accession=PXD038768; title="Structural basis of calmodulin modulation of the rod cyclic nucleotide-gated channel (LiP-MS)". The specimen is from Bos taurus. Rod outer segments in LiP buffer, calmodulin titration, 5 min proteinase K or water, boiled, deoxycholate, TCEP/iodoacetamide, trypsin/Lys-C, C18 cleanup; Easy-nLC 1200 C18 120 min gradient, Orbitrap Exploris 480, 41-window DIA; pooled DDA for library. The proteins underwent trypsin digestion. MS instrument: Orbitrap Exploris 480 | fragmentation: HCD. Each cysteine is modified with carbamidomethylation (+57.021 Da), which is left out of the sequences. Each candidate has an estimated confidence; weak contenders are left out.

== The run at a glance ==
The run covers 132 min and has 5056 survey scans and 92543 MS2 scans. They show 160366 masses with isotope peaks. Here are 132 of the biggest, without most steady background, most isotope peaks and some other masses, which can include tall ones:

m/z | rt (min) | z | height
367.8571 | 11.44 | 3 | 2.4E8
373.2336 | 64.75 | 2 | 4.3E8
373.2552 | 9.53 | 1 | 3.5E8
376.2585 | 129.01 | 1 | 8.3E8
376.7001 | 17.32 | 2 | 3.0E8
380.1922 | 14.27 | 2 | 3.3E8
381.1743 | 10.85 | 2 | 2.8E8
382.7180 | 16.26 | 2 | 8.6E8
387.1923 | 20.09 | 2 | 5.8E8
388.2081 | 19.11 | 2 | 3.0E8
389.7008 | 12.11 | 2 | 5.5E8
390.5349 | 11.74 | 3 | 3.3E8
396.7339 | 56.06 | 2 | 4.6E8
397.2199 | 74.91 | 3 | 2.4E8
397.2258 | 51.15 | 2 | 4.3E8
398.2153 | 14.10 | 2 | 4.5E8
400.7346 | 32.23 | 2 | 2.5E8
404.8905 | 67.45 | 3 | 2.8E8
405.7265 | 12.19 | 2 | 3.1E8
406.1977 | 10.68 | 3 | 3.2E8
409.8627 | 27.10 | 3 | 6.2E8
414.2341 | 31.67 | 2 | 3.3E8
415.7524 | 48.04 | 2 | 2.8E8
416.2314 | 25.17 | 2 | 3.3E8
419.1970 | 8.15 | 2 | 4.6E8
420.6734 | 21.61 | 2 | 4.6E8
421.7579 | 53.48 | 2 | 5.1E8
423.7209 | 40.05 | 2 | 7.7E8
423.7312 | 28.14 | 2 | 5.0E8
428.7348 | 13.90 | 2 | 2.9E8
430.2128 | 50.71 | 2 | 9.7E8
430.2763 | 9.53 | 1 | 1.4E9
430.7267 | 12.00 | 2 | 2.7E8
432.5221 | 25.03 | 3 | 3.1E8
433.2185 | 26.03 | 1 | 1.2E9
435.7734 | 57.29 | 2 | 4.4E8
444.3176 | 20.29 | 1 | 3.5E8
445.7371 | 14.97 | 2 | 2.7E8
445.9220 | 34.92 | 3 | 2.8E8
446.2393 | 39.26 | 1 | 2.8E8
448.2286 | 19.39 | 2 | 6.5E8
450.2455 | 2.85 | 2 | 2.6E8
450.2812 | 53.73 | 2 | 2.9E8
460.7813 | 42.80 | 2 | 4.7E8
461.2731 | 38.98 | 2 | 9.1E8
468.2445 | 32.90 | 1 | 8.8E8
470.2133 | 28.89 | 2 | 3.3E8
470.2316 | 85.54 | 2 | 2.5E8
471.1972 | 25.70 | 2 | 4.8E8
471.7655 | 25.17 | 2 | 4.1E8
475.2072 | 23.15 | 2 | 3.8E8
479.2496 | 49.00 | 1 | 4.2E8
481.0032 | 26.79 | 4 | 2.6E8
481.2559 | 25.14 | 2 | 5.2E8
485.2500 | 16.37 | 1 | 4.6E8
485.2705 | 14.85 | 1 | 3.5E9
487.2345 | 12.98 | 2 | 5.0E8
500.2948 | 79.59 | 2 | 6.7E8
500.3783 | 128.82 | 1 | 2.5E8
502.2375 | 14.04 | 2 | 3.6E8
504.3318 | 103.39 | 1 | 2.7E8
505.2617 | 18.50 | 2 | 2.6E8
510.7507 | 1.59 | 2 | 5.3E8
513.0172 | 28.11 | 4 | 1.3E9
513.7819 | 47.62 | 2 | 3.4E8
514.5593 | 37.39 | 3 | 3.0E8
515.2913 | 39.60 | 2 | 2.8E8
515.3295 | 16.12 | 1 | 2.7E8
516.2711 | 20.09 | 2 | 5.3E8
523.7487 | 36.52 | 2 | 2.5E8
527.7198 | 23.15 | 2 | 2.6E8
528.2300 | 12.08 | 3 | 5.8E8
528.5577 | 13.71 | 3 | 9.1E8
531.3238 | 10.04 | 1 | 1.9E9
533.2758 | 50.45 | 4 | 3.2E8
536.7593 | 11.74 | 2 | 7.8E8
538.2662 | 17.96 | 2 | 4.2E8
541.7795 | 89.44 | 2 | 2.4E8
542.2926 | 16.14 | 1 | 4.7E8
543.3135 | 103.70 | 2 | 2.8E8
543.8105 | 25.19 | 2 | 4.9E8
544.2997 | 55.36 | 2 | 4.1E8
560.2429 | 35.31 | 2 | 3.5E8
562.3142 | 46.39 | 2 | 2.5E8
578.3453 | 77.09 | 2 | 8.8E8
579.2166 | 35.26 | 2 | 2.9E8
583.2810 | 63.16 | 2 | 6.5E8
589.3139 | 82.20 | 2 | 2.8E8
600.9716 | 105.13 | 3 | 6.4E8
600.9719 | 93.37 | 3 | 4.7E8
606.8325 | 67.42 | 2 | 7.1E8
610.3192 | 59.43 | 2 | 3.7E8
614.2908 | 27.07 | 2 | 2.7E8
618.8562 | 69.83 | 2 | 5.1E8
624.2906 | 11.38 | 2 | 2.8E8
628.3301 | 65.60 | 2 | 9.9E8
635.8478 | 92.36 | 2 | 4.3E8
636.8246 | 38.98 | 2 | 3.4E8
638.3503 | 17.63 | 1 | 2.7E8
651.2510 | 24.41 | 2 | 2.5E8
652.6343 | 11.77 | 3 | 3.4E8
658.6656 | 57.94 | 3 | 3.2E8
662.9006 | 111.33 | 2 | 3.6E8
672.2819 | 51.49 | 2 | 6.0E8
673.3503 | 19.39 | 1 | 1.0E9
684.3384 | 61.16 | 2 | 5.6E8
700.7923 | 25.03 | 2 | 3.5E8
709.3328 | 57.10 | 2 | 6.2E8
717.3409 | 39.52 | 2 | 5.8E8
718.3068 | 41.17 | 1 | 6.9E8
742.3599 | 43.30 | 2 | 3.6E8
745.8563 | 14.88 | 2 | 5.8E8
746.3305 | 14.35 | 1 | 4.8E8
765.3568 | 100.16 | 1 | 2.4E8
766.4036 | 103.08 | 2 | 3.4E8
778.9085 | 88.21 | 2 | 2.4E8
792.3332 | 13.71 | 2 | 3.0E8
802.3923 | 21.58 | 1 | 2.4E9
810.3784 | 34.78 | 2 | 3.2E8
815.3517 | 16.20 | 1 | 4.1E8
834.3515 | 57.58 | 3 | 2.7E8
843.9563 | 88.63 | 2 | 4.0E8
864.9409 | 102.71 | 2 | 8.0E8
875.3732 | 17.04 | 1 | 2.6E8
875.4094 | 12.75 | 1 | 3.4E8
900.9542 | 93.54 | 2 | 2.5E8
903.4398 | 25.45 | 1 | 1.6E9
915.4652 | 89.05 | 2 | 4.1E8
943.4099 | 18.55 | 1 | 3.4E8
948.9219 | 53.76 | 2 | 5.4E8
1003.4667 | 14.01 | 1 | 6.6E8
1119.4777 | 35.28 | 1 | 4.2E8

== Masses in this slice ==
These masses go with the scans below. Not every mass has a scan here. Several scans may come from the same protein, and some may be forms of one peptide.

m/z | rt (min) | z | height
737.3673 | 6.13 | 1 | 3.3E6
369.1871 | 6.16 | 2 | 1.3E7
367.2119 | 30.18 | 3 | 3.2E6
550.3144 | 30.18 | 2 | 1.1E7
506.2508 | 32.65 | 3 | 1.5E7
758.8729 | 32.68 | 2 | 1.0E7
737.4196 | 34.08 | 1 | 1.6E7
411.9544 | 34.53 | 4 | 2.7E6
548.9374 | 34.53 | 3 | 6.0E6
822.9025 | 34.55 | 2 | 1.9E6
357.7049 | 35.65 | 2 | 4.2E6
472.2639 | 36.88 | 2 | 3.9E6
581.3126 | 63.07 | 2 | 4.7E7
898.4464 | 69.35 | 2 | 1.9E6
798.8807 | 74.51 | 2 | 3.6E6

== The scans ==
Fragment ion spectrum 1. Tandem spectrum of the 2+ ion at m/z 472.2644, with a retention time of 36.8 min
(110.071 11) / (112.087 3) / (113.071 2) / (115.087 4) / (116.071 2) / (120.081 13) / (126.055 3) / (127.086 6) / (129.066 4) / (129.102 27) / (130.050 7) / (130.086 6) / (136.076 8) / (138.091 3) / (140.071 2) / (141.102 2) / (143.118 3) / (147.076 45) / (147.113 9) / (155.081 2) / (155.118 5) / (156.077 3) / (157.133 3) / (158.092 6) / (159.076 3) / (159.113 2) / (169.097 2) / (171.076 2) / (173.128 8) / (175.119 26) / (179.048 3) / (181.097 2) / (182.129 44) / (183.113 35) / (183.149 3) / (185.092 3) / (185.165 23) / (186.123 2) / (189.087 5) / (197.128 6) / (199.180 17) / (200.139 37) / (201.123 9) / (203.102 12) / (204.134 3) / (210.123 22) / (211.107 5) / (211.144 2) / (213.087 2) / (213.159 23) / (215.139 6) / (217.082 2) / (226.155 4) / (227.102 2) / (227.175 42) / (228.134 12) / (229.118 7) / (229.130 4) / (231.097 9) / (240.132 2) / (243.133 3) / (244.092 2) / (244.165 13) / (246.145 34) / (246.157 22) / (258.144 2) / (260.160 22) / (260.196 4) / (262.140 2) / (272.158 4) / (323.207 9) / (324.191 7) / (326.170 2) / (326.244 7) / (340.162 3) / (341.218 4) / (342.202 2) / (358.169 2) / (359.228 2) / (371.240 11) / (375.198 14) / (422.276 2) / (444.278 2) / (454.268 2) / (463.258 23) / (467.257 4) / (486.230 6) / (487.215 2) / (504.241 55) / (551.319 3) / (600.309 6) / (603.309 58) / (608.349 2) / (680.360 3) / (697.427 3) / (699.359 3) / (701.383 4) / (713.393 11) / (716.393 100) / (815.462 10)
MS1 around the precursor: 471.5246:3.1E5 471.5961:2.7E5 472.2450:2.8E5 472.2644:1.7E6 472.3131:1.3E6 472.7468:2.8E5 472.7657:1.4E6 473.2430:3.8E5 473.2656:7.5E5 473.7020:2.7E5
Peak annotations: y1 +R 175.12, y2 +A 246.16, y3 +E 375.20, y4 +E 504.24, y5 +V 603.31, y6 +L 716.39, y7 +V 815.46, b2 +QV 228.13, b3 +L 341.22, y1-NH3 158.09, y2-NH3 229.13, y3-NH3 358.17, y4-H2O 486.23, y4-NH3 487.22, b2-H2O 210.12, b2-NH3 211.11, b3-H2O 323.21, b3-NH3 324.19, b4-H2O 422.28, b5-H2O 551.32, b6-H2O 680.36, a2 200.14, prec-H2O++ 463.26, VL-CO internal 185.17, VE-CO internal 201.12, VL internal 213.16, VE internal 229.12, LVE internal 342.20, R-NH3 immonium 112.09
Suggested sequence: QVLVEEAR (confidence 0.99)

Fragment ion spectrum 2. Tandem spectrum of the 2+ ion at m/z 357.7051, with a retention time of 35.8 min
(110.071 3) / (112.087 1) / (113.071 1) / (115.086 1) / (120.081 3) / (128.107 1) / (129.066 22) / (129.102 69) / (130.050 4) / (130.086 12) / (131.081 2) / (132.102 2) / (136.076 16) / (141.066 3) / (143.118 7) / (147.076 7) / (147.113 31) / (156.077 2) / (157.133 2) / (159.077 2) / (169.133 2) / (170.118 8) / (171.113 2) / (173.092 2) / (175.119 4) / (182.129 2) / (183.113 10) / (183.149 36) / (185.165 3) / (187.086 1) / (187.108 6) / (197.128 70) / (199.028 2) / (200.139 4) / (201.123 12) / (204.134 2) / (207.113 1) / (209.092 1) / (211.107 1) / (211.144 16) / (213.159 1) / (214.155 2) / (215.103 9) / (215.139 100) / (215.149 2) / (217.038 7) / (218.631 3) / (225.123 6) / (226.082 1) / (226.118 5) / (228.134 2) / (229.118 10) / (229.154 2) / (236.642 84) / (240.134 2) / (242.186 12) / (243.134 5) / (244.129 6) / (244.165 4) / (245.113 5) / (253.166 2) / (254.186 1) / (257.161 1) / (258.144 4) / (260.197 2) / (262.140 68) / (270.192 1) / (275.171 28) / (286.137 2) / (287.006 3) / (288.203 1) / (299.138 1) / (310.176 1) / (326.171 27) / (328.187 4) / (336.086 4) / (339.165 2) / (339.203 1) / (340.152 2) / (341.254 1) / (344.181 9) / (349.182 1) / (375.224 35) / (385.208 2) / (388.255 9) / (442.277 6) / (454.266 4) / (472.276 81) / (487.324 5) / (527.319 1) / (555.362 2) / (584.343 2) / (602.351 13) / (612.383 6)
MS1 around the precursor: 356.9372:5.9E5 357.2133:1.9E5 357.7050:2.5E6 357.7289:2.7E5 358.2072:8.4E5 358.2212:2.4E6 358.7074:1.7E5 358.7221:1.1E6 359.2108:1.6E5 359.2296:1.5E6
Peak annotations: y2 +AP 187.11, y5 +TAL 472.28, b2 +EI 243.13, b3 +T 344.18, y5-H2O 454.27, b2-H2O 225.12, b3-H2O 326.17, a2 215.14
Suggested sequence: EITALAP (confidence 0.40) or other (confidence 0.60)

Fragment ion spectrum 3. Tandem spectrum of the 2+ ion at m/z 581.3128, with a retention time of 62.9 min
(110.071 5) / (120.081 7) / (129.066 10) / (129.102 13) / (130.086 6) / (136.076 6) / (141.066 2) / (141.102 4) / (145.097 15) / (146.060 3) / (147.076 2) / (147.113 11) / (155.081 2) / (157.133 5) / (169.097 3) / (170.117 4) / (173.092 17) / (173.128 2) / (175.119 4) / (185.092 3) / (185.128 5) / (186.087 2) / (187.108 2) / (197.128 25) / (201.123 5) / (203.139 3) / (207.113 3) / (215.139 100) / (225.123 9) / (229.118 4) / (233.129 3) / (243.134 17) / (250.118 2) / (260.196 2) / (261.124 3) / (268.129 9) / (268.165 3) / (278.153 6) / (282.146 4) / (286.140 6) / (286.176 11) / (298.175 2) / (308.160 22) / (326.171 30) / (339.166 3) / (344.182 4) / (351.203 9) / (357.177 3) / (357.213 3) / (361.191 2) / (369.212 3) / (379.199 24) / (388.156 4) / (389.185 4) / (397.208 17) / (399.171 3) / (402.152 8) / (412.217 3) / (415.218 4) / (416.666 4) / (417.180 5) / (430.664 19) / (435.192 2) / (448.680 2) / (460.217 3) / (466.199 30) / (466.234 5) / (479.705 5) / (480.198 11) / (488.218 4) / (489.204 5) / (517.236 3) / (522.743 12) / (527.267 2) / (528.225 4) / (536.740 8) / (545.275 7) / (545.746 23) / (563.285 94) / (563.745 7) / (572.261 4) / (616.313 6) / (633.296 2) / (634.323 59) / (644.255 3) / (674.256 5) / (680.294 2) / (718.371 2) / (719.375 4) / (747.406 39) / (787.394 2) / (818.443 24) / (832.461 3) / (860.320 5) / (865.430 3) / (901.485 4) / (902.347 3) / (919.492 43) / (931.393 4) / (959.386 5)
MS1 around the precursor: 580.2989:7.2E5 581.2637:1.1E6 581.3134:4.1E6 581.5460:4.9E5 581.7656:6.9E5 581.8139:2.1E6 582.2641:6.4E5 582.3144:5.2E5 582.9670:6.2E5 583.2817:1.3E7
Peak annotations: y1 +K 147.11, y2 +M 278.15, y3 +T 379.20, y4 +S 466.23, y5 +P 563.29, y5++ 282.15, y6 +A 634.32, y7 +L 747.41, y8 +A 818.44, y9 +T 919.49, b2 +EI 243.13, b3 +T 344.18, b4 +A 415.22, y1-H2O 129.10, y1-NH3 130.09, y2-NH3 261.12, y3-H2O 361.19, y5-H2O 545.28, y6-H2O 616.31, y9-H2O 901.49, b2-H2O 225.12, b3-H2O 326.17, b4-H2O 397.21, a2 215.14, AP-CO internal 141.10, TA-CO internal 145.10, TA-H2O internal 155.08, AL-CO internal 157.13, AP internal 169.10, TA internal 173.09, PS internal 185.09, AL internal 185.13, PST-H2O internal 268.13, ITA-H2O internal 268.17, PST internal 286.14, ITA internal 286.18, APST internal 357.18, TALA internal 357.21, LAPS internal 369.21, PSTM internal 417.18
Suggested sequence: EITALAPSTMK (confidence 0.99)

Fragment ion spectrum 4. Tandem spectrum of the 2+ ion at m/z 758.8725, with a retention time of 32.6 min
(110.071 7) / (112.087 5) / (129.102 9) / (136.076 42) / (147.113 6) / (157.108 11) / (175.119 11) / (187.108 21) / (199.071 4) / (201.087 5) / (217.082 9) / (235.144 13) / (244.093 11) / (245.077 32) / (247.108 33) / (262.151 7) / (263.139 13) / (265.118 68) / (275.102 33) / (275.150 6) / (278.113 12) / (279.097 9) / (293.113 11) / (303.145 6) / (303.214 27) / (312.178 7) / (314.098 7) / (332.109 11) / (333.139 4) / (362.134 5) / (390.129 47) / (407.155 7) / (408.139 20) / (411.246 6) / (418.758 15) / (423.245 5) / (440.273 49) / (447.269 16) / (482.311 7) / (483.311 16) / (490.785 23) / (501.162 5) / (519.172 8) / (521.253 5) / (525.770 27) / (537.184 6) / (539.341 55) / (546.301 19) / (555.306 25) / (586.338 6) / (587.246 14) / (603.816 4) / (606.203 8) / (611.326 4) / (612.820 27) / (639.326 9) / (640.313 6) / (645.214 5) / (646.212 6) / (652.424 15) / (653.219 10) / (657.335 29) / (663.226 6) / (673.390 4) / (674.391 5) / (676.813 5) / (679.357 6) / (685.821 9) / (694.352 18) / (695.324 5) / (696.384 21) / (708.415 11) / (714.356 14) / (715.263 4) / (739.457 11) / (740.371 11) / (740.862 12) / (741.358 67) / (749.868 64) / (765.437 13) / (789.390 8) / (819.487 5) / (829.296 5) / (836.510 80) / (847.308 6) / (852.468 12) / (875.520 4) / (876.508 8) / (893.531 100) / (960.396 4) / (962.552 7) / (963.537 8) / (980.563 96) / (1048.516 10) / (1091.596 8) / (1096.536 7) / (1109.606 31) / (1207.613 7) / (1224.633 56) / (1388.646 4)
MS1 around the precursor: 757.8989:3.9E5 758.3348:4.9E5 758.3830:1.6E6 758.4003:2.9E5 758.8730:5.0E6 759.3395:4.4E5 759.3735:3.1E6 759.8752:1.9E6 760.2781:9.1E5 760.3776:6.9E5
Peak annotations: y1 +K 147.11, y2 +R 303.21, y3 +H 440.27, y4 +V 539.34, y5 +I 652.42, y6 +S 739.46, y7 +P 836.51, y7++ 418.76, y8 +G 893.53, y8++ 447.27, y9 +S 980.56, y9++ 490.79, y10 +E 1109.61, y10++ 555.31, y11 +D 1224.63, y11++ 612.82, y12++ +Y 694.35, b2 +EY 293.11, b3 +D 408.14, b4 +E 537.18, b12++ 685.82, y1-H2O 129.10, y3-NH3 423.25, y7-NH3 819.49, y8-H2O 875.52, y8-NH3 876.51, y9-H2O 962.55, y9-NH3 963.54, y10-H2O 1091.60, y10-H2O++ 546.30, y11-NH3 1207.61, y11-H2O++ 603.82, b2-H2O 275.10, b3-H2O 390.13, b4-H2O 519.17, b5-H2O 606.20, b6-H2O 663.23, b8-H2O 847.31, b9-H2O 960.40, b12-H2O++ 676.81, a2 265.12, prec-H2O++ 749.87, ES-H2O internal 199.07, ES internal 217.08, DE internal 245.08, YD internal 279.10, DES-H2O internal 314.10, DES internal 332.11, H immonium 110.07, R-NH3 immonium 112.09, Y immonium 136.08
Suggested sequence: EYDESGPSIVHRK (confidence 0.99)

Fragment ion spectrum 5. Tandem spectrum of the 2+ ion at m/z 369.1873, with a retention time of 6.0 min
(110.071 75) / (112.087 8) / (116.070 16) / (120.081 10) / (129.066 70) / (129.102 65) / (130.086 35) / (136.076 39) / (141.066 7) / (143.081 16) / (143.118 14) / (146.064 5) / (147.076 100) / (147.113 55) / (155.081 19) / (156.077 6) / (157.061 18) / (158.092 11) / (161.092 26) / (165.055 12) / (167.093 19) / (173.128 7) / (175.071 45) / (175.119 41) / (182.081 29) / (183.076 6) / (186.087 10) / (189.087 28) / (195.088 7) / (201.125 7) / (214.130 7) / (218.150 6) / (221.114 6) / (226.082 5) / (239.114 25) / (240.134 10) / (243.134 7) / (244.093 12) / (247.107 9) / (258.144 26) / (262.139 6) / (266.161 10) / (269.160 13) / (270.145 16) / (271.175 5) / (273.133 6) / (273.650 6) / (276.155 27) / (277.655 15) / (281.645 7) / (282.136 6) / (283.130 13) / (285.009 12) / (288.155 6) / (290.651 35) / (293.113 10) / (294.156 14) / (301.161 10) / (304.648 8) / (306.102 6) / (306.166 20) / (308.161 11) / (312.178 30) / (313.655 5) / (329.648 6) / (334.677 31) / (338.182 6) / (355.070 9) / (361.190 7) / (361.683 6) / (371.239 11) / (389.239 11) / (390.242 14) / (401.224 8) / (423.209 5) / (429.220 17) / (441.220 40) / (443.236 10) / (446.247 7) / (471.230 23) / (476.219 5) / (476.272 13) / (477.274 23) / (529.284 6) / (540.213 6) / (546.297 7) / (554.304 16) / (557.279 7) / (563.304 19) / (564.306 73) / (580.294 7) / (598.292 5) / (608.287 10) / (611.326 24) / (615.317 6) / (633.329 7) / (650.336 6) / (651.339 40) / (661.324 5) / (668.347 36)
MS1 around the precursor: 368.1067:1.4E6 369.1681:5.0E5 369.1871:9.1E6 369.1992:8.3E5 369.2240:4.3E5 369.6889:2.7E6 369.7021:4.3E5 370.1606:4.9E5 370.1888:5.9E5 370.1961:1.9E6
Peak annotations: y1 +K 147.11, y2 +E 276.16, y3 +L 389.24, y4 +S 476.27, y5 +S 563.30, y6 +S 650.34, b2 +SS 175.07, y1-H2O 129.10, y1-NH3 130.09, y2-H2O 258.14, b2-H2O 157.06, b3-H2O 244.09, a2 147.08, SSL-H2O internal 270.15, SSL internal 288.16
Suggested sequence: SSSSLEK (confidence 0.99)

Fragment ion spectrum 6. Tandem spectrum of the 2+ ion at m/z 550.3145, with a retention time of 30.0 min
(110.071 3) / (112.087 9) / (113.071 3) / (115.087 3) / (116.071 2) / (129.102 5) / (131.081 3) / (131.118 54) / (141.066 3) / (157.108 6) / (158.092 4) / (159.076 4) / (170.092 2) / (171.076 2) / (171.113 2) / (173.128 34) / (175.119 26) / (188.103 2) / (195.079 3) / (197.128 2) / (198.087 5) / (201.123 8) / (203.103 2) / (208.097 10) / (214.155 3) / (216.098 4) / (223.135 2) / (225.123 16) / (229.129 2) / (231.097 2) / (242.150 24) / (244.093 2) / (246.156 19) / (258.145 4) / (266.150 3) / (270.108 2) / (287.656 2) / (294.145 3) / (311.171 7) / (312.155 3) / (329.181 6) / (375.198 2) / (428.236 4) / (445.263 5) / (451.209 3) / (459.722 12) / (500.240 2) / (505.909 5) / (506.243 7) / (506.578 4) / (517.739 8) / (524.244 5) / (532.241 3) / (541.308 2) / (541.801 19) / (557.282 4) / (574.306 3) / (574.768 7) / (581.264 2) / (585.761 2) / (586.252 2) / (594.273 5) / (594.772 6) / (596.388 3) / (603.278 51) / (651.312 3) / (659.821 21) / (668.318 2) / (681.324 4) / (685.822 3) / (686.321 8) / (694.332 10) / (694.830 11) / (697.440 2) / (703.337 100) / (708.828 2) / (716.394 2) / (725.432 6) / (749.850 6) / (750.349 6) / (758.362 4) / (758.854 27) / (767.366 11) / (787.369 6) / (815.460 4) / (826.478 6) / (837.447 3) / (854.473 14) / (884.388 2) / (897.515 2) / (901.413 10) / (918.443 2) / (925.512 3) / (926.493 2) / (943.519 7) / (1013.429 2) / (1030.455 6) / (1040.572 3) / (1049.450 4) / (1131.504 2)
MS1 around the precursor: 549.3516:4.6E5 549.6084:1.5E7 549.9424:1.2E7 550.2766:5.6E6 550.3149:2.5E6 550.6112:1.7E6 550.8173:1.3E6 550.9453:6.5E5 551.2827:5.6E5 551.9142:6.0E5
Compared with scan 1, the neutral mass is about 156.10 Da heavier. The peaks in common include scan 1's y1, y2, y3, y6 and y7.
Peak annotations: y1 +R 175.12, y2 +A 246.16, y3 +E 375.20, y6 +LVE 716.39, y7 +V 815.46, y8 +Q 943.52, b5 596.39, b6 +E 725.43, b7 +E 854.47, b8 +A 925.51, y1-H2O 157.11, y1-NH3 158.09, y2-NH3 229.13, y8-NH3 926.49, b7-NH3 837.45, a6 697.44, a7 826.48, a8 897.52, prec-H2O++ 541.31, prec-NH3++ 541.80, R-NH3 immonium 112.09
Suggested sequence: RQVLVEEAR (confidence 0.99)
Likely interfering peptide: LQSIGTENTEENRR (3+), giving b2 242.15, b3 329.18, y3 445.26, y4 574.31, y7 918.44

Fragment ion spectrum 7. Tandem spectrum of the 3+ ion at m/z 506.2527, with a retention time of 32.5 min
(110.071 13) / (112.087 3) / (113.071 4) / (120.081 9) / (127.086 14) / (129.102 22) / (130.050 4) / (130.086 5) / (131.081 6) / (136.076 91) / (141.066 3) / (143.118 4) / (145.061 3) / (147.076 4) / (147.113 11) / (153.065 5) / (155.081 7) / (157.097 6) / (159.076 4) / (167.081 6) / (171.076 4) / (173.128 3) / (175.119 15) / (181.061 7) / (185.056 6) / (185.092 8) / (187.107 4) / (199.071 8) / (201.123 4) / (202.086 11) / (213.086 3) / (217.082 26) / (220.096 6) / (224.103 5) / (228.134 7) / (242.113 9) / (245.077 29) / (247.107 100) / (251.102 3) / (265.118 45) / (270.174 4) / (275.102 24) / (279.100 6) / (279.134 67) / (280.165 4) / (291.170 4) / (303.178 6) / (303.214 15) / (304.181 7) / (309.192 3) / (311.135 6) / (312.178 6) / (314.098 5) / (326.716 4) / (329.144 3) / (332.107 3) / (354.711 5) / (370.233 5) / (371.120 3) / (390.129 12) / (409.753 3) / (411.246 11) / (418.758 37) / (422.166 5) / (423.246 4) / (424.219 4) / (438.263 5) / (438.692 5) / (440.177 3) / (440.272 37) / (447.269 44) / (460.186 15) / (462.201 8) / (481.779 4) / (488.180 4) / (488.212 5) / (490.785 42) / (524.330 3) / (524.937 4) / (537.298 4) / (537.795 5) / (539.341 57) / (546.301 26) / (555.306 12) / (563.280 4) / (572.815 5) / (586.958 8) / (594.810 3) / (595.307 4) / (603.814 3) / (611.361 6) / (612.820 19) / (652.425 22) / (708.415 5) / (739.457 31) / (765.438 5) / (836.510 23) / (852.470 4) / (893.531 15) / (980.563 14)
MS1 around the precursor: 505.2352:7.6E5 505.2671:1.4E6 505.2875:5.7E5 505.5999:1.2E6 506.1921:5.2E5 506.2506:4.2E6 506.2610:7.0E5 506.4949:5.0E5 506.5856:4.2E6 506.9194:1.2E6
The same neutral mass as scan 4, in a different charge state and at about the same time. Recurring here: scan 4's y7, y7++, y8, y8++, y9, y9++, y10++ and y11++.
Peak annotations: y1 +K 147.11, y2 +R 303.21, y3 +H 440.27, y4 +V 539.34, y4++ 270.17, y5 +I 652.43, y5++ 326.72, y6 +S 739.46, y6++ 370.23, y7 +P 836.51, y7++ 418.76, y8 +G 893.53, y8++ 447.27, y9 +S 980.56, y9++ 490.79, y10++ +E 555.31, y11++ +D 612.82, y1-H2O 129.10, y1-NH3 130.09, y3-NH3 423.25, y7-H2O++ 409.75, y8-H2O++ 438.26, y9-H2O++ 481.78, y10-H2O++ 546.30, y11-H2O++ 603.81, b2-H2O 275.10, b3-H2O 390.13, a2 265.12, GP-CO internal 127.09, SG internal 145.06, GP internal 155.08, PS-CO internal 157.10, PS-H2O internal 167.08, SI-CO internal 173.13, PS internal 185.09, ES-H2O internal 199.07, SI internal 201.12, ES internal 217.08, SGP-H2O internal 224.10, SGP internal 242.11, DE internal 245.08, YD-CO internal 251.10, YD internal 279.10, DES-H2O internal 314.10, SGPS internal 329.14, DES internal 332.11, H immonium 110.07, R-NH3 immonium 112.09, Y immonium 136.08
Suggested sequence: EYDESGPSIVHRK (confidence 0.99)

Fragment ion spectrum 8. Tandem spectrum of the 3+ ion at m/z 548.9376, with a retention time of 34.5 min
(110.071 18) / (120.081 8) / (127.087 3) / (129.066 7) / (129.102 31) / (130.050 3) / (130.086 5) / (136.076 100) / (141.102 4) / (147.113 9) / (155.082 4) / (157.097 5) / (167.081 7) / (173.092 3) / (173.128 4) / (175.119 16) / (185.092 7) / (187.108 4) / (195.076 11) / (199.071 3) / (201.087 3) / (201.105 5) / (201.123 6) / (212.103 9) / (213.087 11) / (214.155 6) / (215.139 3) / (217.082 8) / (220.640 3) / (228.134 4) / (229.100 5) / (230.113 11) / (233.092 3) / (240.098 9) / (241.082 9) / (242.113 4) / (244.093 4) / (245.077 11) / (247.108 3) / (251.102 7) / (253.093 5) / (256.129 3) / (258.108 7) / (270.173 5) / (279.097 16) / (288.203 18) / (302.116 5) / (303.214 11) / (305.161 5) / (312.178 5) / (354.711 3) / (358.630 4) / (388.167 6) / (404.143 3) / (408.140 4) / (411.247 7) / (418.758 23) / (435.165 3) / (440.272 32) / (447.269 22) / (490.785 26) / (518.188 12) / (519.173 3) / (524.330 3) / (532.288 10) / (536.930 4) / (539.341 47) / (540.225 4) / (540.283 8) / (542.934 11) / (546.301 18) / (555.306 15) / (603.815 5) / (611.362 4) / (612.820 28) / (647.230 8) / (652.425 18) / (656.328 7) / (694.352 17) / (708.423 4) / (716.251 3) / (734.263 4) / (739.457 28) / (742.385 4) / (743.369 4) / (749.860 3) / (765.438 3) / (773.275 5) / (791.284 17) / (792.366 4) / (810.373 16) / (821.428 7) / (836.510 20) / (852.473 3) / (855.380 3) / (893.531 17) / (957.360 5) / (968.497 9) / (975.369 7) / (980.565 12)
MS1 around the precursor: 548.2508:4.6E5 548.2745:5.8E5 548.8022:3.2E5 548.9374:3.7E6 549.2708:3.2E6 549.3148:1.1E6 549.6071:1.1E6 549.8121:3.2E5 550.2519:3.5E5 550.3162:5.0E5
Relative to scan 7, the neutral mass is about 128.05 Da heavier. The peaks in common include that scan's y7, y7++, y8, y8++, y9, y9++, y10++ and y11++.
Peak annotations: y1 +K 147.11, y2 +R 303.21, y3 +H 440.27, y3++ 220.64, y4 +V 539.34, y4++ 270.17, y5 +I 652.43, y6 +S 739.46, y7 +P 836.51, y7++ 418.76, y8 +G 893.53, y8++ 447.27, y9 +S 980.57, y9++ 490.79, y10++ +E 555.31, y11++ +D 612.82, y12++ +Y 694.35, b2 +QE 258.11, y1-H2O 129.10, y1-NH3 130.09, y10-H2O++ 546.30, y11-H2O++ 603.82, b2-H2O 240.10, b2-NH3 241.08, b3-NH3 404.14, b4-H2O 518.19, b4-NH3 519.17, b5-H2O 647.23, b6-H2O 734.26, b7-H2O 791.28, b9-H2O 975.37, a2 230.11, prec-H2O+++ 542.93, GP-CO internal 127.09, GP internal 155.08, PS-CO internal 157.10, PS-H2O internal 167.08, SI-CO internal 173.13, PS internal 185.09, ES-H2O internal 199.07, SI internal 201.12, ES internal 217.08, SGP internal 242.11, DE internal 245.08, YD-CO internal 251.10, YD internal 279.10, EYD internal 408.14, H immonium 110.07, Y immonium 136.08
Suggested sequence: QEYDESGPSIVHRK (confidence 0.99)

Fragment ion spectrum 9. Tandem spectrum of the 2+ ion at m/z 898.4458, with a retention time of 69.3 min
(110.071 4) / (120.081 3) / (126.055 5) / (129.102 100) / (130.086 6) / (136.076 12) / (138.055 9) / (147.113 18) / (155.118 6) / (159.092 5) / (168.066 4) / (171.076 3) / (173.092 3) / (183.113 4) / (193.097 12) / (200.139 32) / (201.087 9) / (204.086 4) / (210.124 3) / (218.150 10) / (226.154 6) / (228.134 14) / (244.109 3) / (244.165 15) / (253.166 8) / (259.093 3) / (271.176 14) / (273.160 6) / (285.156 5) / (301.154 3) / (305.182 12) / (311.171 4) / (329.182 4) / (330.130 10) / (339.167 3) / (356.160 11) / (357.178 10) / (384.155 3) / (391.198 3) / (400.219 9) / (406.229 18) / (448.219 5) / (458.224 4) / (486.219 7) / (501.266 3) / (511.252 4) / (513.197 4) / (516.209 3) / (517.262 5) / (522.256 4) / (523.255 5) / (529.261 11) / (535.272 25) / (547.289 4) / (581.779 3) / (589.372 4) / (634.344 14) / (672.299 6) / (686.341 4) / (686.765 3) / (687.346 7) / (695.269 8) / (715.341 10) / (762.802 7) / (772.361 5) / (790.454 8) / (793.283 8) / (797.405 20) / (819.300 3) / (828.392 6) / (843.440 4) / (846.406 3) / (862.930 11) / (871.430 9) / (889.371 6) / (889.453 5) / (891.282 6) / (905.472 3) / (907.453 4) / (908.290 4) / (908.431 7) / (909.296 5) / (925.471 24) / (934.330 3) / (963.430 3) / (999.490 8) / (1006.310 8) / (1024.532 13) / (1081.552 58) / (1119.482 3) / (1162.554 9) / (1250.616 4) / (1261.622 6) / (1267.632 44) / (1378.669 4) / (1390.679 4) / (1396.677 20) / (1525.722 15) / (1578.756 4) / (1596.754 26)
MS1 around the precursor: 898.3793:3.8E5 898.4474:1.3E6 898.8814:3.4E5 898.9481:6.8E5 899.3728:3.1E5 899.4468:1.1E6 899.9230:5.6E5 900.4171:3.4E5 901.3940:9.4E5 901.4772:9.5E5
Peak annotations: y1 +K 147.11, y2 +A 218.15, y3 +S 305.18, y4 +T 406.23, y5 +E 535.27, y6 +V 634.34, y7 +Y 797.41, y8 +Q 925.47, y9 +V 1024.53, y10 +G 1081.55, y11 +W 1267.63, y12 +E 1396.68, y13 +E 1525.72, y14 +A 1596.75, y15++ +K 862.93, b2 +AK 200.14, b3 +A 271.18, b4 +E 400.22, b5 +E 529.26, b6 +W 715.34, b7 +G 772.36, b8 +V 871.43, b9 +Q 999.49, b10 +Y 1162.55, b10++ 581.78, b11 +V 1261.62, b14 +ETS 1578.76, y1-H2O 129.10, y1-NH3 130.09, y5-H2O 517.26, y8-H2O 907.45, y8-NH3 908.43, y11-NH3 1250.62, y12-H2O 1378.67, b2-NH3 183.11, b3-H2O 253.17, b5-H2O 511.25, a5 501.27, a6 687.35, a8 843.44, AE-CO internal 173.09, AE internal 201.09, VQ internal 228.13, WG internal 244.11, EE internal 259.09, GVQ internal 285.16, KAE-H2O internal 311.17, KAE internal 329.18, AEE internal 330.13, VQY internal 391.20, GVQY internal 448.22, KAEE internal 458.22, AEEW internal 516.21, Y immonium 136.08, W immonium 159.09
Suggested sequence: AKAEEWGVQYVETSAK (confidence 0.99)

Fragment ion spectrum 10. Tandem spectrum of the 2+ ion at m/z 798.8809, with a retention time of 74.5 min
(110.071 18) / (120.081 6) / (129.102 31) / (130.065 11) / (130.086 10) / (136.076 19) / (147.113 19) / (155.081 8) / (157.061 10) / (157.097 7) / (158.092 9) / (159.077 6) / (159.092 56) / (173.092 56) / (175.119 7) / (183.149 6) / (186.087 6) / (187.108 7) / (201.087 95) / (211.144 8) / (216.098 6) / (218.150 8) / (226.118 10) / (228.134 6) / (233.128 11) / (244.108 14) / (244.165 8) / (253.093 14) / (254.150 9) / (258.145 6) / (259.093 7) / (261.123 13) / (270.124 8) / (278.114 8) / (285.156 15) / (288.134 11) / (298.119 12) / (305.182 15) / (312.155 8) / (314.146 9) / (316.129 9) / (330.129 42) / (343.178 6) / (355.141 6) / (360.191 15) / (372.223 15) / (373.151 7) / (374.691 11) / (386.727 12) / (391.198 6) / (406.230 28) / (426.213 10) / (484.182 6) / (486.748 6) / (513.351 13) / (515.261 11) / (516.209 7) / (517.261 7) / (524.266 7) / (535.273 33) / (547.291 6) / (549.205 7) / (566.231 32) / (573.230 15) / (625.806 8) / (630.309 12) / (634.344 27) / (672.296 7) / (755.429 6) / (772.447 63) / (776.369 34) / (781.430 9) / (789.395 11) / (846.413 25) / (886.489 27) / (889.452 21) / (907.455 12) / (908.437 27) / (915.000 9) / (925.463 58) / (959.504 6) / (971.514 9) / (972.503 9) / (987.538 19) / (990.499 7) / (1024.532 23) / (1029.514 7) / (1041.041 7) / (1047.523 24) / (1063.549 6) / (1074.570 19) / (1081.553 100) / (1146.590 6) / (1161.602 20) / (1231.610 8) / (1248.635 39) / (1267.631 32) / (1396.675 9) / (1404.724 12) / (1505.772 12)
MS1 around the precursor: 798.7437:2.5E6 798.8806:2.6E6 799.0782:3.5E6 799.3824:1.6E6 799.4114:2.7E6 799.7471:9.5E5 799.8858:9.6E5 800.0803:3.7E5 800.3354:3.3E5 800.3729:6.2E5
Relative to scan 9, this peptide measures about 199.13 Da lighter. Recurring here: that scan's y4, y5, y6, y8, y9, y10, y11 and y12. Shifted by that mass: that scan's b4 to 201.09 (b2 here), b5 to 330.13 (b3 here), b6 to 516.21 (b4 here), b7 to 573.23 (b5 here), b8 to 672.30 (b6 here).
Peak annotations: y1 +K 147.11, y2 +A 218.15, y3 +S 305.18, y4 +T 406.23, y5 +E 535.27, y6 +V 634.34, y8 +QY 925.46, y9 +V 1024.53, y10 +G 1081.55, y11 +W 1267.63, y12 +E 1396.68, b2 +AE 201.09, b3 +E 330.13, b4 +W 516.21, b5 +G 573.23, b6 +V 672.30, y1-H2O 129.10, y1-NH3 130.09, y5-H2O 517.26, y8-H2O 907.46, y8-NH3 908.44, y10-H2O 1063.55, y11-NH3++ 625.81, a2 173.09, GV internal 157.10, SA internal 159.08, VQ internal 228.13, WG internal 244.11, EE internal 259.09, GVQ internal 285.16, EW-CO internal 288.13, EW-H2O internal 298.12, EW internal 316.13, WGV internal 343.18, EWG-H2O internal 355.14, EWG internal 373.15, VQY internal 391.20, Y immonium 136.08, W immonium 159.09
Suggested sequence: AEEWGVQYVETSAK (confidence 0.99)

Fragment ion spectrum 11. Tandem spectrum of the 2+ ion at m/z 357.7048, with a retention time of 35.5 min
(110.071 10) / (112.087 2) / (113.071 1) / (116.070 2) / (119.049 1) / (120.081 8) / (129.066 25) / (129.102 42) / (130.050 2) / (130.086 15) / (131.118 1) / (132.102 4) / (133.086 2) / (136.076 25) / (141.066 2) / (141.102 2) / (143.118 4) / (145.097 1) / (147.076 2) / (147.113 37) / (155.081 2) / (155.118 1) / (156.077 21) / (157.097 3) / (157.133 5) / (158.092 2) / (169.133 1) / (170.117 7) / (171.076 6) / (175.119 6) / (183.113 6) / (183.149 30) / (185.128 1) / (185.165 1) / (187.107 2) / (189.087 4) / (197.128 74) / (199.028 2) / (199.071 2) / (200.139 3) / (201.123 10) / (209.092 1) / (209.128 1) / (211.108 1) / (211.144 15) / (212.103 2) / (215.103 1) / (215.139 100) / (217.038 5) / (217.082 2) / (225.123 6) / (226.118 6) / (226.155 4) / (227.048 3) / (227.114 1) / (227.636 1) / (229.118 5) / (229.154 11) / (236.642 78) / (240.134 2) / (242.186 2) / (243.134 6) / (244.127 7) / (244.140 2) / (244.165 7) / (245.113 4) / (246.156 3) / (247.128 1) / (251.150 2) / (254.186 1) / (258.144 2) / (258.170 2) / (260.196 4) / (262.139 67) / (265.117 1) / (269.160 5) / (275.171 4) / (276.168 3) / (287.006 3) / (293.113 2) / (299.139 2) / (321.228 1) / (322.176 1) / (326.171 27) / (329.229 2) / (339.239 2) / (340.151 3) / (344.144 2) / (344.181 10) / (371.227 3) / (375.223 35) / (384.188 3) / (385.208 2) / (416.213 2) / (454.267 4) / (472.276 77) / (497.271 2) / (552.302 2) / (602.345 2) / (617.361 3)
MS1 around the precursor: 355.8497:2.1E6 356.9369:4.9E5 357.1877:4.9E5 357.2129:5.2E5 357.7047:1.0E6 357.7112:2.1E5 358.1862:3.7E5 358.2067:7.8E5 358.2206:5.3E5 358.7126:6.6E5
Relative to scan 3, the neutral mass is about 447.22 Da lighter. Shared peaks include scan 3's b2 and b3. Moved by the same mass: scan 3's y5 to 116.07 (y1 here), y6 to 187.11 (y2 here), y8 to 371.23 (y4 here), y9 to 472.28 (y5 here).
Peak annotations: y1 +P 116.07, y2 +A 187.11, y4 +AL 371.23, y5 +T 472.28, b2 +EI 243.13, b3 +T 344.18, y5-H2O 454.27, b2-H2O 225.12, b3-H2O 326.17, a2 215.14
Suggested sequence: EITALAP (confidence 0.80) or other (confidence 0.20)

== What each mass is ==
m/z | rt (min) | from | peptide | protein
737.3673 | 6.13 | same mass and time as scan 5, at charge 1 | SSSSLEK | ACTG1 (or a close relative)
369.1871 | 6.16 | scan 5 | SSSSLEK | ACTG1 (or a close relative)
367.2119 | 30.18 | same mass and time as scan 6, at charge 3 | RQVLVEEAR | RALB
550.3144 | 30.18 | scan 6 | RQVLVEEAR | RALB
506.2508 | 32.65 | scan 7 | EYDESGPSIVHRK | ACTG1 (or a close relative)
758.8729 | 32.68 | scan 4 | EYDESGPSIVHRK | ACTG1 (or a close relative)
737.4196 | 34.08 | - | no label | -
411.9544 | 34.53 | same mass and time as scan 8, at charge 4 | QEYDESGPSIVHRK | ACTG1 (or a close relative)
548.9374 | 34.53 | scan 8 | QEYDESGPSIVHRK | ACTG1 (or a close relative)
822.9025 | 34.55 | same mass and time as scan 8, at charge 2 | QEYDESGPSIVHRK | ACTG1 (or a close relative)
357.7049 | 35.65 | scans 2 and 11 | EITALAP (uncertain) | ACTG1 (or a close relative), if the peptide is right
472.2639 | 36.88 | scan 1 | QVLVEEAR | RALB
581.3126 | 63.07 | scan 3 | EITALAPSTMK | ACTG1 (or a close relative)
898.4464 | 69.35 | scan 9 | AKAEEWGVQYVETSAK | RALB
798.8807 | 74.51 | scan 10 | AEEWGVQYVETSAK | RALB

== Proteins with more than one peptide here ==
- Scans 1, 6, 9 and 10: 4 peptides of small monomeric GTPase (RALB, F6PWS3). These scans cover residues 350-374 of its 420 residues.
- Scans 3, 4, 5, 7 and 8: 4 peptides of Actin, cytoplasmic 2 (ACTG1, P63258). These scans cover residues 232-238, 316-326 and 360-373 of its 375 residues. Each could also come from a close relative. Scans 2 and 11 may belong here too.